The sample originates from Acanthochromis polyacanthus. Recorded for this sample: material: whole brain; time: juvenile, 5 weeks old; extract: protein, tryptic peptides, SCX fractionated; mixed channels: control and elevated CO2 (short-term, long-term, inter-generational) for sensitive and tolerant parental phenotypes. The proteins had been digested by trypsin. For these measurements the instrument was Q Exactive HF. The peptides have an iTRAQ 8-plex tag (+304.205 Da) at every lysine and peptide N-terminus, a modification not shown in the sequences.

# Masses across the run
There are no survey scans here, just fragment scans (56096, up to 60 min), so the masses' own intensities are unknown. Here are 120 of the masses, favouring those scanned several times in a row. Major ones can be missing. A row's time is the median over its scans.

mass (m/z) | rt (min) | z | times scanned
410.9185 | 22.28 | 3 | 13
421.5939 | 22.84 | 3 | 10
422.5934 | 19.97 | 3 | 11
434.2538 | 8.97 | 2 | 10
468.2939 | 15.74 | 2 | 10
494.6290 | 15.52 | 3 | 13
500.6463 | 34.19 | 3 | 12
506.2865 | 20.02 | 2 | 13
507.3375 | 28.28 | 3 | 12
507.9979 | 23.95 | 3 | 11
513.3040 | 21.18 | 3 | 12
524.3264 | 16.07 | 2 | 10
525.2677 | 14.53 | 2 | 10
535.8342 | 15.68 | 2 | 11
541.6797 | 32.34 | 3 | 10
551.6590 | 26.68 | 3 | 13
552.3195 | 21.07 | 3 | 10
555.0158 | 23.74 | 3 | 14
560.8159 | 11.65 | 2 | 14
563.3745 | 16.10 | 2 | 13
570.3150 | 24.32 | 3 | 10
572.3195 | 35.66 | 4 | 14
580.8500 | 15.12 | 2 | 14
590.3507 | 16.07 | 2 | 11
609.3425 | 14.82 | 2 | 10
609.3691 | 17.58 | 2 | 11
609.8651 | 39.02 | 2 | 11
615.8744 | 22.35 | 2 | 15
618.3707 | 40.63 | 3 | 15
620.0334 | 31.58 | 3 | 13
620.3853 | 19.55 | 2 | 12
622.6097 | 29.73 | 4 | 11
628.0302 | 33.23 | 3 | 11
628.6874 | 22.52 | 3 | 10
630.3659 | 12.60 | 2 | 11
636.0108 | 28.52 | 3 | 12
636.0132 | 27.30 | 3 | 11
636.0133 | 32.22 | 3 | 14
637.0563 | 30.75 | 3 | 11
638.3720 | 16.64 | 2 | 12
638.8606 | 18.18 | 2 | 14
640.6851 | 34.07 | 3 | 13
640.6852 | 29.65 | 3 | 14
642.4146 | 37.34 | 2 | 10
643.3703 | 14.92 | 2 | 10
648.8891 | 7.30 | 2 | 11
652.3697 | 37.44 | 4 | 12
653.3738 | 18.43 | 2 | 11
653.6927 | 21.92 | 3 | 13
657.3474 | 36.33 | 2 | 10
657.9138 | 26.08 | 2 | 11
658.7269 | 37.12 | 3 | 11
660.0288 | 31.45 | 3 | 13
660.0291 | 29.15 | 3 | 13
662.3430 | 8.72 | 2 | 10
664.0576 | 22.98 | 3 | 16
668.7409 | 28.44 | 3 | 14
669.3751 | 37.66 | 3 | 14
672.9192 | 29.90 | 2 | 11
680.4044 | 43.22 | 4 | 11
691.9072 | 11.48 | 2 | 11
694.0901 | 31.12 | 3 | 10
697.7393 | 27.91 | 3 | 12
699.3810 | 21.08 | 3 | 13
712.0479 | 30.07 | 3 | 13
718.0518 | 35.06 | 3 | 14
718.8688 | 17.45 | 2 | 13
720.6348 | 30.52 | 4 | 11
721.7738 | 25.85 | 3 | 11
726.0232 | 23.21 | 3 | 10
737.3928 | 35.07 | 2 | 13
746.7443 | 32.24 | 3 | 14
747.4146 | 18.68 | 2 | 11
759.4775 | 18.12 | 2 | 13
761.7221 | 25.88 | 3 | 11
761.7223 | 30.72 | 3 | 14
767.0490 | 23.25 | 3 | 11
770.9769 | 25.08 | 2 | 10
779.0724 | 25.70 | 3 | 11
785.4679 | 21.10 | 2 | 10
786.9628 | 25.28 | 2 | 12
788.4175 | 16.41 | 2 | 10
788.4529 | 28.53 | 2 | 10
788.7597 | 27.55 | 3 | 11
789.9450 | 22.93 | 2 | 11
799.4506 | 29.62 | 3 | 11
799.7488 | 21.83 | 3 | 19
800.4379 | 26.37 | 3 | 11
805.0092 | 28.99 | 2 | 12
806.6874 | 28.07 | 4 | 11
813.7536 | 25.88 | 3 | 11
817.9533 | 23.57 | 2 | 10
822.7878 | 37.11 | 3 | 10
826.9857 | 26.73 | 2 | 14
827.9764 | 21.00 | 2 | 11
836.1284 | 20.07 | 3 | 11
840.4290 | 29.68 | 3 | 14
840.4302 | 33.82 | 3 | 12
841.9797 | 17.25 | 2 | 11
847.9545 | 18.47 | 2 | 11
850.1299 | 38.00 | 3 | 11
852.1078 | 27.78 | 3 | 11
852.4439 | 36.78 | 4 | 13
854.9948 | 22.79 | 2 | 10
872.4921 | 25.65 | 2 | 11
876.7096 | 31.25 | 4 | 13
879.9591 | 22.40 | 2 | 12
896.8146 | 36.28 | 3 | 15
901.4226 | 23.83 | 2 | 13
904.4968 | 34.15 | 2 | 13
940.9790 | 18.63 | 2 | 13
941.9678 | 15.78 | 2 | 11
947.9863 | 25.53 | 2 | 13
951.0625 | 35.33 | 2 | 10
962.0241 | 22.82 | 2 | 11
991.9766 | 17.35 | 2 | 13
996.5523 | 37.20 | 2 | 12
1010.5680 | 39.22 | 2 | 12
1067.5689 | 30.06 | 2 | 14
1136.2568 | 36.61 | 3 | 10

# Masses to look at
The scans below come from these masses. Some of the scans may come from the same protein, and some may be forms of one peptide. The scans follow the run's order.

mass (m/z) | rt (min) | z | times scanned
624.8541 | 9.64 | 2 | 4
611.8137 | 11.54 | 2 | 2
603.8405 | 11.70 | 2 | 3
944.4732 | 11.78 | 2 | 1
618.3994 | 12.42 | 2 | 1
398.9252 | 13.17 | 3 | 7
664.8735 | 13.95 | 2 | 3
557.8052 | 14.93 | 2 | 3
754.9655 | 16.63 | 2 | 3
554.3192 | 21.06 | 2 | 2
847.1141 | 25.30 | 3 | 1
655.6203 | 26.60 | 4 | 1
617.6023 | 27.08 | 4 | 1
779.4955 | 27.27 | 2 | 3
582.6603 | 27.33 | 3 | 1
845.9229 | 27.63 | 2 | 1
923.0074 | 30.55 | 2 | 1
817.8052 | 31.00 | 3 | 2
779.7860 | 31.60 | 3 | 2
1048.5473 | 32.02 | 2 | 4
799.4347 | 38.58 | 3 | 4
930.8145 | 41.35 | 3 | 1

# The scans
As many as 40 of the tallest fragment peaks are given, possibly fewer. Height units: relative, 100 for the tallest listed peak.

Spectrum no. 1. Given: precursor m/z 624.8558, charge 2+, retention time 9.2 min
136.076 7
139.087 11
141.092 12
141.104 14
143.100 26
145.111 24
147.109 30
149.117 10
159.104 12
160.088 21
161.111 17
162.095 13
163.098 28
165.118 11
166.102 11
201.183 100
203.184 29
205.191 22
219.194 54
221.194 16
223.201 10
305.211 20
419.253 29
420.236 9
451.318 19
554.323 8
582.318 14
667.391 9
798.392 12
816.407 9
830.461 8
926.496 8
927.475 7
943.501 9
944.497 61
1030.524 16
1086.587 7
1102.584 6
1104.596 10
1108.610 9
Peptide: no peptide assigned

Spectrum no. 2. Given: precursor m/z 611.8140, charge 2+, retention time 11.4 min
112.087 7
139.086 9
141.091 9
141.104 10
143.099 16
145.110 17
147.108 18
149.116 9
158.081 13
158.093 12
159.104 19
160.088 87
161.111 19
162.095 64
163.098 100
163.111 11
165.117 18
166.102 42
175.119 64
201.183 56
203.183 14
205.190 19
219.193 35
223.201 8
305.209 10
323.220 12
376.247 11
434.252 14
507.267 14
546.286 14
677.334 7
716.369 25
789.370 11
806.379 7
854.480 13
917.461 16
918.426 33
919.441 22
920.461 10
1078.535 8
Peptide: EAGDELER 90%
From: Apoptosis regulator Bcl-2 (A0A3Q1FLK7)
Peak identities: R-17 immonium 112.087; y1-17 158.093; y1 175.119; tag ion 305.209; b1 434.252; y4 546.286; b4 677.334; y7 789.370; b5 806.379

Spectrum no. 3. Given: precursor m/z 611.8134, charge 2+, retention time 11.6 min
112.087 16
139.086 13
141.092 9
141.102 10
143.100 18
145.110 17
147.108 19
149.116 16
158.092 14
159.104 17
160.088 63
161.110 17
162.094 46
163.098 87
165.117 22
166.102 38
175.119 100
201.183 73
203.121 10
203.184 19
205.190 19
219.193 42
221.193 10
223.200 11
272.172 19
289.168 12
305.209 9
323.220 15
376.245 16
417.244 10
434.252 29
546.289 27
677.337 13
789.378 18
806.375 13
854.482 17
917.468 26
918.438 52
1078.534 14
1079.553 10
Same precursor as scan 2 and at about the same time. Recurring here: that scan's b1, b4, b5, y1, y4 and y7.
Peptide: EAGDELER 99%
From: Apoptosis regulator Bcl-2 (A0A3Q1FLK7)
Peak identities: R-17 immonium 112.087; y1-17 158.092; y1 175.119; tag ion 305.209; y3 417.244; b1 434.252; y4 546.289; b4 677.337; y7 789.378; b5 806.375

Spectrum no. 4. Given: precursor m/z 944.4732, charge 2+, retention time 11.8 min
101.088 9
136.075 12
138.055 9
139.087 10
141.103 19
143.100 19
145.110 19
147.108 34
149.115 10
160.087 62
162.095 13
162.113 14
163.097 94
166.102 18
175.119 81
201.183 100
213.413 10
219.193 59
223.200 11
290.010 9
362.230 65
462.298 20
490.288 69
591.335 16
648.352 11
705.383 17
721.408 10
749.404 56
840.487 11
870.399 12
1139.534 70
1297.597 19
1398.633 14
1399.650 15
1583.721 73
Peptide: GQTGTPTATYNSTER 99%
From: Voltage-dependent calcium channel gamma-2 subunit (A0A3Q1GDT2)
Peak identities: Y immonium 136.075; y1 175.119; b1 362.230; a2 462.298; b2 490.288; b3 591.335; b4 648.352; a5 721.408; b5 749.404; y7 870.399; y10 1139.534; y12 1297.597; y13 1398.633

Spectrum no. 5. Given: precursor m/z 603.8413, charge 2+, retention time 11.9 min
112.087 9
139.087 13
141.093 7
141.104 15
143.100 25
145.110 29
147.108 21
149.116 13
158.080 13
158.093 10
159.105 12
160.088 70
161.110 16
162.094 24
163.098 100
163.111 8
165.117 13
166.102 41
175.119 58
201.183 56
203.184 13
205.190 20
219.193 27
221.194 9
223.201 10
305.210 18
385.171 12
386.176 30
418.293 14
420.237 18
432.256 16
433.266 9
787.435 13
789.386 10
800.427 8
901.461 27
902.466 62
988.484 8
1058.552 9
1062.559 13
Peptide: DQIVSQGR 90%
From: Roundabout, axon guidance receptor, homolog 2 (Drosophila) (A0A3Q1G9B3)
Peak identities: R-17 immonium 112.087; y1-17 158.093; y1 175.119; tag ion 305.210; b1 420.237; y7 787.435

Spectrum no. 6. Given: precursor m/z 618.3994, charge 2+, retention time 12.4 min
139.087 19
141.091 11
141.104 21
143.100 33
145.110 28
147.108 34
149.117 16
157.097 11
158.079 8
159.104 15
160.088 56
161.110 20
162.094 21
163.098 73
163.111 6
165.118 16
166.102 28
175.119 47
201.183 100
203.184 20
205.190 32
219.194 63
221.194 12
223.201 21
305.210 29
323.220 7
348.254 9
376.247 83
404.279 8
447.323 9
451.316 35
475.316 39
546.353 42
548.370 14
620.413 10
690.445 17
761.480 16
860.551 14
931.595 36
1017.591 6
Peptide: AVAAPAK 95%
From: Transporter (A0A3Q1EWT5)
Peak identities: tag ion 305.210; a1 348.254; b1 376.247; a2 447.323; y1 451.316; b2 475.316; b3 546.353; y4 690.445; y5 761.480; y6 860.551

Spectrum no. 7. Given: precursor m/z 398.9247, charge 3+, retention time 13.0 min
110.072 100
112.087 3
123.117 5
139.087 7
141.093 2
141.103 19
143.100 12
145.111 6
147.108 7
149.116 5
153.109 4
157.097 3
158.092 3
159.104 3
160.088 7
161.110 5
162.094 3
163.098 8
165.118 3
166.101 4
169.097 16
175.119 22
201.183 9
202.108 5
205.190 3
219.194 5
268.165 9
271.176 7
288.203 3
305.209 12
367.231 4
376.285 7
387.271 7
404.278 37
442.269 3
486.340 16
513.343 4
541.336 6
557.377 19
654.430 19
Peptide: VHPAVVIR 99%
From: Large ribosomal subunit protein uL14 (A0A3Q1FSZ7)
Peak identities: H immonium 110.072; R-17 immonium 112.087; int PA-28 141.103; y1-17 158.092; int PA 169.097; y1 175.119; int PAV 268.165; b2^2 271.176; y2 288.203; int PAVV 367.231; a1 376.285; y3 387.271; b1 404.278; y4 486.340; a2 513.343; b2 541.336; y5 557.377; y6 654.430

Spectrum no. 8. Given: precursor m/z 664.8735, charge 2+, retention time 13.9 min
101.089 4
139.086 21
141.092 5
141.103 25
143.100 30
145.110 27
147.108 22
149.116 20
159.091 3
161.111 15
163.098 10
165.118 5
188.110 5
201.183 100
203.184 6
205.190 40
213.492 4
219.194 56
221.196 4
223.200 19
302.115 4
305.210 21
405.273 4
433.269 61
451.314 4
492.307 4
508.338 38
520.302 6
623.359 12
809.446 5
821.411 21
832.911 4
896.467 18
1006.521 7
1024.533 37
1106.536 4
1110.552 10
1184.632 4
Peptide: no peptide assigned

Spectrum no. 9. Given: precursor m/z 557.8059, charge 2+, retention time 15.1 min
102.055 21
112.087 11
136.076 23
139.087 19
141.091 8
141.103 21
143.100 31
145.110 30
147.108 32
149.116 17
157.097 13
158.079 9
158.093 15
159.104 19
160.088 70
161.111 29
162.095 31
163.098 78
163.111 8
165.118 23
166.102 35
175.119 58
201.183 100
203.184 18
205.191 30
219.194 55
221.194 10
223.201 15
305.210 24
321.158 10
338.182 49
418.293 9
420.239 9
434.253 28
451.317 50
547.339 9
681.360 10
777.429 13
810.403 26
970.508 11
Peptide: unassigned

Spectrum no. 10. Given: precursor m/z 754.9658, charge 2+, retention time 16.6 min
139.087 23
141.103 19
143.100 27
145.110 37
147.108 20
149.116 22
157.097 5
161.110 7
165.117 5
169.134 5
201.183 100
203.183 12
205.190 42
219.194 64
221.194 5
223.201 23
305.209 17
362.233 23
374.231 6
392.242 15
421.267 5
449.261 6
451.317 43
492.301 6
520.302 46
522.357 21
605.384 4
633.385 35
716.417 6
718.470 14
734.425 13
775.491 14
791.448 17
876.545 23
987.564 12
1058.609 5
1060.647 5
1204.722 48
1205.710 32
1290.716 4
Peptide: GSAITGPVAK 99%
From: Large ribosomal subunit protein uL14 (A0A3Q1FSZ7)
Peak identities: tag ion 305.209; b1 362.233; a2 421.267; b2 449.261; y1 451.317; a3 492.301; b3 520.302; y2 522.357; a4 605.384; b4 633.385; b5-18 716.417; y4 718.470; b5 734.425; y5 775.491; b6 791.448; y6 876.545; b8 987.564; b9 1058.609; y8 1060.647

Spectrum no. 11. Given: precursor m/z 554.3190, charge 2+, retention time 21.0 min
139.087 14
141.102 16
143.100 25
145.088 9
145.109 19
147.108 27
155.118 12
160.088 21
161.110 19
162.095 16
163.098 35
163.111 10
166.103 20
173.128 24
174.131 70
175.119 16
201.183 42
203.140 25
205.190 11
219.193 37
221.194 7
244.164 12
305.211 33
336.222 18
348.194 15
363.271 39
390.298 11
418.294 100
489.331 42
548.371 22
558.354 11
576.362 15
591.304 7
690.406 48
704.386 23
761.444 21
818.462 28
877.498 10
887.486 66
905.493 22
Peptide: IASNAGSIA 99%
From: Large ribosomal subunit protein uL14 (A0A3Q1FSZ7)
Peak identities: y2 203.140; tag ion 305.211; a1 390.298; b1 418.294; b2 489.331; a3 548.371; b3-18 558.354; b3 576.362; b4 690.406; b5 761.444; b6 818.462; a7 877.498; b7-18 887.486; b7 905.493

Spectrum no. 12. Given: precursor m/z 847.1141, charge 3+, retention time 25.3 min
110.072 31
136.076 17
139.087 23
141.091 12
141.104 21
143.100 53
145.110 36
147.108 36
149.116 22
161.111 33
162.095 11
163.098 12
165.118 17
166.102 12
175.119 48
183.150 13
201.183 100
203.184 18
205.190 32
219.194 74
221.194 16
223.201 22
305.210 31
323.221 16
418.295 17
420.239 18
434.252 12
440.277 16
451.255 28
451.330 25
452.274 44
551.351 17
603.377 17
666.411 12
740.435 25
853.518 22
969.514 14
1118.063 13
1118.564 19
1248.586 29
Peptide: GLSNYAVQSFTFTPAVTFQR as its M+1 isotope 55%; LPHQLQRAM(+15.99)AAEAEAAREAR 15%
Another sequence also explains some of the peaks.
From: Roundabout, axon guidance receptor, homolog 2 (Drosophila) (A0A3Q1G9B3), if the peptide is right
Peak identities, taking the likeliest candidate: Y immonium 136.076; y1 175.119; tag ion 305.210; y8-18^2 451.255

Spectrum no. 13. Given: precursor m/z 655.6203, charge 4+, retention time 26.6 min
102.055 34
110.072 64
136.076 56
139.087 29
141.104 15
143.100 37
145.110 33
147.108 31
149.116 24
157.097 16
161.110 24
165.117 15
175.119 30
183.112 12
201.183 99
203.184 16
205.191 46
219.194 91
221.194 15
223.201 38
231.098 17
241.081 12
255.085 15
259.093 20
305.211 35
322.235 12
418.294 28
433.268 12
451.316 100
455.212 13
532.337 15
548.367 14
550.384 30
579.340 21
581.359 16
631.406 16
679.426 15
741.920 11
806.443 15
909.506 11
Peptide: FKGTDPVEEVTEEVK 99%
From: peptidylprolyl isomerase (A0A3Q1G2M2)
Peak identities: E immonium 102.055; tag ion 305.211; y1 451.316; y2 550.384; b5^2 579.340; y3 679.426; b8^2 741.920; b9^2 806.443

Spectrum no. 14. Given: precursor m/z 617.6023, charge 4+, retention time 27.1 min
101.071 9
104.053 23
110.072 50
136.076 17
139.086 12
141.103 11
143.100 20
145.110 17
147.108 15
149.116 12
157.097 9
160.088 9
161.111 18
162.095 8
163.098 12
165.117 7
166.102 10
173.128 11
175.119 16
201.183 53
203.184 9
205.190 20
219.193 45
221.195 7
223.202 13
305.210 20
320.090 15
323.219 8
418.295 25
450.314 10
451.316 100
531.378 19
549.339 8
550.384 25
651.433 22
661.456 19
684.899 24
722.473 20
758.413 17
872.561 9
Peptide: LNRLPAAGVGDM(+15.99)VMATVK 85%; LNRLPAAGVGDMVM(+15.99)ATVK 5%
These differ only in where the modification sits.
From: Large ribosomal subunit protein uL14 (A0A3Q1FSZ7)
Peak identities, taking the likeliest candidate: M immonium 104.053; tag ion 305.210; int GDM(+15.99) 320.090; b1 418.295; y1 451.316; b8^2 549.339; y2 550.384; y3 651.433; b11^2 684.899; y4 722.473; b12^2 758.413

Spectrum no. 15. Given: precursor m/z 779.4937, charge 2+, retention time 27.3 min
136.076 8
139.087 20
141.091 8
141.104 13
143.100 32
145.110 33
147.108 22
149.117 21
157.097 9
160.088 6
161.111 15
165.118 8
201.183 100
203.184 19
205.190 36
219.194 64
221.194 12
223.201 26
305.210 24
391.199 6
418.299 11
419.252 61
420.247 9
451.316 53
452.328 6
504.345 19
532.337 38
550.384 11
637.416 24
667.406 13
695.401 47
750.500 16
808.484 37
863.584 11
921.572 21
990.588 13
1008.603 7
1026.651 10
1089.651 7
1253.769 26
Peptide: NLYIISVK 99%
From: Large ribosomal subunit protein uL14 (A0A3Q1FSZ7)
Peak identities: Y immonium 136.076; tag ion 305.210; b1 419.252; y1 451.316; a2 504.345; b2 532.337; y2 550.384; y3 637.416; a3 667.406; b3 695.401; y4 750.500; b4 808.484; y5 863.584; b5 921.572; b6-18 990.588; b6 1008.603; y6 1026.651; b7-18 1089.651

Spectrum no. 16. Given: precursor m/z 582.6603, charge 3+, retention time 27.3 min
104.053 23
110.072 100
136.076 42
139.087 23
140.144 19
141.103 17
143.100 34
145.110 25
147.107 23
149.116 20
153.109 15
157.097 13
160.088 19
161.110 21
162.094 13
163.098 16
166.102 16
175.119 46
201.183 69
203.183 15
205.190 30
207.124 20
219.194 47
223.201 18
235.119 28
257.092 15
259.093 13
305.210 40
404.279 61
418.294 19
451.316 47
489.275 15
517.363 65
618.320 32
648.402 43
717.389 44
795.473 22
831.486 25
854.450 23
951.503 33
Peptide: VLMFPHVENSIR 99%
From: Threonine aldolase 1 (A0A3Q1FZ45)
Peak identities: M immonium 104.053; H immonium 110.072; y1 175.119; int PH-28 207.124; int PH 235.119; tag ion 305.210; b1 404.279; y4 489.275; b2 517.363; y5 618.320; b3 648.402; y6 717.389; b4 795.473; y7 854.450; y8 951.503

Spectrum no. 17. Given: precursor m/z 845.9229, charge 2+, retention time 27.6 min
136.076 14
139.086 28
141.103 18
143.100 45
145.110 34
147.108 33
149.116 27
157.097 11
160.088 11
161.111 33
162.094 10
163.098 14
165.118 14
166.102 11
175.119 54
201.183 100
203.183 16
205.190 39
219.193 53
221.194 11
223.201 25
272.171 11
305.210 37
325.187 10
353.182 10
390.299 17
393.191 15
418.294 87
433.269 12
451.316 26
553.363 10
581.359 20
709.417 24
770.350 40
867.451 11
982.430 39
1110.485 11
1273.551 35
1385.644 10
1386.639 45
Peptide: LYQPDFTEMSR 99%
From: Apoptosis regulator Bcl-2 (A0A3Q1FLK7)
Peak identities: Y immonium 136.076; y1 175.119; tag ion 305.210; a1 390.299; y3 393.191; b1 418.294; a2 553.363; b2 581.359; b3 709.417; y6 770.350; y8 982.430; y9 1110.485; y10 1273.551

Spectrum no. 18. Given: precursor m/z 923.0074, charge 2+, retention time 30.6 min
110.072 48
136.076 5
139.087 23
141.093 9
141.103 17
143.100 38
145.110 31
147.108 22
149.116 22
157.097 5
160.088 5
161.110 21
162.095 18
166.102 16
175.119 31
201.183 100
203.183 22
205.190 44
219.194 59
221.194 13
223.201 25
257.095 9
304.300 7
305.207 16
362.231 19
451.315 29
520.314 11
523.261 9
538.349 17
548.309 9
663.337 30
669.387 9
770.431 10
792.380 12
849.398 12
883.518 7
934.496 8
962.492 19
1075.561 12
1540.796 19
Peptide: GWDEGLLTMSK 99%
From: peptidylprolyl isomerase (A0A3Q1G2M2)
Peak identities: b1 362.231; y1 451.315; a2 520.314; y2 538.349; b2 548.309; b3 663.337; y3 669.387; y4 770.431; b4 792.380; b5 849.398; y5 883.518; b6 962.492; b7 1075.561

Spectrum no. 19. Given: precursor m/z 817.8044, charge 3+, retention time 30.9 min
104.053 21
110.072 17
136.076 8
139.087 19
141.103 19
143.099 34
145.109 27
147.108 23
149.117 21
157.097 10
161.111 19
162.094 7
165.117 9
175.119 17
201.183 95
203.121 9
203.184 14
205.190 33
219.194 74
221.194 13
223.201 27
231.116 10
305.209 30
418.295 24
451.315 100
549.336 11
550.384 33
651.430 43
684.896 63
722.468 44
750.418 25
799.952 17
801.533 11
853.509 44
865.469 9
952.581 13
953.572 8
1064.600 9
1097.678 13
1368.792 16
Against scan 14, this peptide measures about 15.99 Da lighter. The peaks in common include scan 14's b1, b8^2, b11^2, y1, y2, y3 and y4. Moved by the same mass, divided by the ion's charge: scan 14's b12^2 to 750.418.
Peptide: LNRLPAAGVGDMVMATVK 99%
From: Large ribosomal subunit protein uL14 (A0A3Q1FSZ7)
Peak identities: M immonium 104.053; int GV 157.097; int MV-28 203.121; int MV 231.116; tag ion 305.209; b1 418.295; y1 451.315; b8^2 549.336; y2 550.384; y3 651.430; b11^2 684.896; y4 722.468; b12^2 750.418; b13^2 799.952; b4 801.533; y5 853.509; b14^2 865.469; y6 952.581; b8 1097.678; b11 1368.792

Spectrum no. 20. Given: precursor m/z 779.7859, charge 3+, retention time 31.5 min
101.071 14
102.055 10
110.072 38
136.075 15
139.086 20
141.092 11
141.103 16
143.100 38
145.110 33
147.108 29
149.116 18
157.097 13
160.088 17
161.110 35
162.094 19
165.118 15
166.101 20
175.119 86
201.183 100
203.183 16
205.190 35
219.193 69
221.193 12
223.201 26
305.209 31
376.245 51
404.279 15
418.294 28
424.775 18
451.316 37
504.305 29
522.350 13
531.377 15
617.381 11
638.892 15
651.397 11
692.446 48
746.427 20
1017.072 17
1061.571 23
Peptide: AQLEVTDVLTDRPPPIIR 90%
From: Roundabout, axon guidance receptor, homolog 2 (Drosophila) (A0A3Q1G9B3)
Peak identities: Q immonium 101.071; E immonium 102.055; y1 175.119; tag ion 305.209; b1 376.245; y7^2 424.775; b2 504.305; b3 617.381; y11^2 638.892; y6 692.446; b4 746.427; b16-17^2 1017.072; b7 1061.571

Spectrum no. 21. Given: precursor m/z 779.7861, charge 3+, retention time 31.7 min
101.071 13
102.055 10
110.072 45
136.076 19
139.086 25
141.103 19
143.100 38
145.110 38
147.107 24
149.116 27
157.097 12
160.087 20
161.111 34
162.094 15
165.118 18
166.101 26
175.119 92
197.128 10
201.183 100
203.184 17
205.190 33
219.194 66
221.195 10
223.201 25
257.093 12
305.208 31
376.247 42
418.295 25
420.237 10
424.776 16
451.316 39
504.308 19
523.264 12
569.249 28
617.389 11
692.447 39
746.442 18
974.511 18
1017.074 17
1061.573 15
Same precursor as scan 20 and at about the same time. The peaks in common include that scan's b1, b2, b3, b4, b7, y1, y6 and y7^2.
Peptide: AQLEVTDVLTDRPPPIIR 90%
From: Roundabout, axon guidance receptor, homolog 2 (Drosophila) (A0A3Q1G9B3)
Peak identities: Q immonium 101.071; E immonium 102.055; y1 175.119; b1 376.247; y7^2 424.776; b2 504.308; b3 617.389; y6 692.447; b4 746.442; b16-17^2 1017.074; b7 1061.573

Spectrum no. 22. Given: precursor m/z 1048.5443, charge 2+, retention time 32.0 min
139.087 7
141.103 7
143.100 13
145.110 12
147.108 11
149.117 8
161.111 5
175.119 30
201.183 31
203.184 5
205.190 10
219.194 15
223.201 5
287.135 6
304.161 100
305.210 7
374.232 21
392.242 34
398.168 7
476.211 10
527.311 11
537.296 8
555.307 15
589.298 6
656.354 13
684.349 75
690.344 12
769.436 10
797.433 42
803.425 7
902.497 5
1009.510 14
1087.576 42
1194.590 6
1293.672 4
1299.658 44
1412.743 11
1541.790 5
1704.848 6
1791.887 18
Peptide: unassigned

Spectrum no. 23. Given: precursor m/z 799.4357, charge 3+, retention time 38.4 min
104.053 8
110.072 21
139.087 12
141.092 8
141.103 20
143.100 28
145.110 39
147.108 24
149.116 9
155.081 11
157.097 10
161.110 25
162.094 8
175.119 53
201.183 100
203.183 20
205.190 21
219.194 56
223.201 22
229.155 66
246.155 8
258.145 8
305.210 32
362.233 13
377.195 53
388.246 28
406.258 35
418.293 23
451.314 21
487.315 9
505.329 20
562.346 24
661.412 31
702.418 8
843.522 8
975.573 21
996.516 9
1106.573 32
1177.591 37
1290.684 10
Peptide: no confident match

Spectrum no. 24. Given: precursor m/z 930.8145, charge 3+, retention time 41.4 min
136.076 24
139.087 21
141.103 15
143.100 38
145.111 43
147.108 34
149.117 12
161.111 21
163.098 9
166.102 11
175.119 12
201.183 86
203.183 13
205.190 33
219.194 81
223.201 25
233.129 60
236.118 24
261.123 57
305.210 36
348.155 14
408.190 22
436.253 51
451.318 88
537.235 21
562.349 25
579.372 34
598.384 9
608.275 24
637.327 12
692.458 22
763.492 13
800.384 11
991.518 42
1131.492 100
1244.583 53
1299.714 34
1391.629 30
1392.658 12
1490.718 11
Peptide: unknown
Several fragments fit a peptide of similar m/z: MSNYDTDLFVPYFEAIQK [z=3] - y1 451.318; y2 579.372; b3 637.327; y3 692.458; b7 1131.492; b8 1244.583; b10 1490.718

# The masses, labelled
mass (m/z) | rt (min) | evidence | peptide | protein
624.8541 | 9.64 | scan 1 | unknown | -
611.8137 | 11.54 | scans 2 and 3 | EAGDELER | Apoptosis regulator Bcl-2 (A0A3Q1FLK7)
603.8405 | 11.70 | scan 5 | DQIVSQGR | Roundabout, axon guidance receptor, homolog 2 (Drosophila) (A0A3Q1G9B3)
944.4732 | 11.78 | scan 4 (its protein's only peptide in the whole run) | GQTGTPTATYNSTER | Voltage-dependent calcium channel gamma-2 subunit (A0A3Q1GDT2) (rests on one peptide)
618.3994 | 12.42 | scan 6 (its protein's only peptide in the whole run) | AVAAPAK | Transporter (A0A3Q1EWT5) (rests on one peptide)
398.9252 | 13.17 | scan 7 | VHPAVVIR | Large ribosomal subunit protein uL14 (A0A3Q1FSZ7)
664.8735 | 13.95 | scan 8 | unknown | -
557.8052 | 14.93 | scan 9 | unknown | -
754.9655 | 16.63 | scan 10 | GSAITGPVAK | Large ribosomal subunit protein uL14 (A0A3Q1FSZ7)
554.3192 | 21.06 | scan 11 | IASNAGSIA | Large ribosomal subunit protein uL14 (A0A3Q1FSZ7)
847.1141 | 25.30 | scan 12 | GLSNYAVQSFTFTPAVTFQR as its M+1 isotope (uncertain) | Roundabout, axon guidance receptor, homolog 2 (Drosophila) (A0A3Q1G9B3), if the peptide is right
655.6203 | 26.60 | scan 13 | FKGTDPVEEVTEEVK | peptidylprolyl isomerase (A0A3Q1G2M2)
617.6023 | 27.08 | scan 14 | LNRLPAAGVGDM(+15.99)VMATVK (site uncertain) | Large ribosomal subunit protein uL14 (A0A3Q1FSZ7)
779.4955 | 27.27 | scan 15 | NLYIISVK | Large ribosomal subunit protein uL14 (A0A3Q1FSZ7)
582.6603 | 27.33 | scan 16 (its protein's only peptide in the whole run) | VLMFPHVENSIR | Threonine aldolase 1 (A0A3Q1FZ45) (rests on one peptide)
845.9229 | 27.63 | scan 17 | LYQPDFTEMSR | Apoptosis regulator Bcl-2 (A0A3Q1FLK7)
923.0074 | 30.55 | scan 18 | GWDEGLLTMSK | peptidylprolyl isomerase (A0A3Q1G2M2)
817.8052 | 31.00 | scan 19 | LNRLPAAGVGDMVMATVK | Large ribosomal subunit protein uL14 (A0A3Q1FSZ7)
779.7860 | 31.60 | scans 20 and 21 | AQLEVTDVLTDRPPPIIR | Roundabout, axon guidance receptor, homolog 2 (Drosophila) (A0A3Q1G9B3)
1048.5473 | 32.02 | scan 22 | unknown | -
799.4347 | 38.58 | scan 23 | unknown | -
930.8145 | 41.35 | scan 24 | unknown | -

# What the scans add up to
- Scans 2, 3 and 17: 2 peptides of Apoptosis regulator Bcl-2 (A0A3Q1FLK7). These scans cover residues 86-104 of its 228 residues.
- Scans 5, 20 and 21: 2 peptides of Roundabout, axon guidance receptor, homolog 2 (Drosophila) (A0A3Q1G9B3). These scans cover residues 327-334 and 409-426 of its 1521 residues. Scan 12 may belong here too.
- Scans 7, 10, 11, 14, 15 and 19: 5 peptides of Large ribosomal subunit protein uL14 (A0A3Q1FSZ7). These scans cover residues 39-46, 52-69, 79-86, 117-126 and 135-143 of its 143 residues.
- Scans 13 and 18: 2 peptides of peptidylprolyl isomerase (A0A3Q1G2M2). These scans cover residues 71-85 and 171-181 of its 221 residues.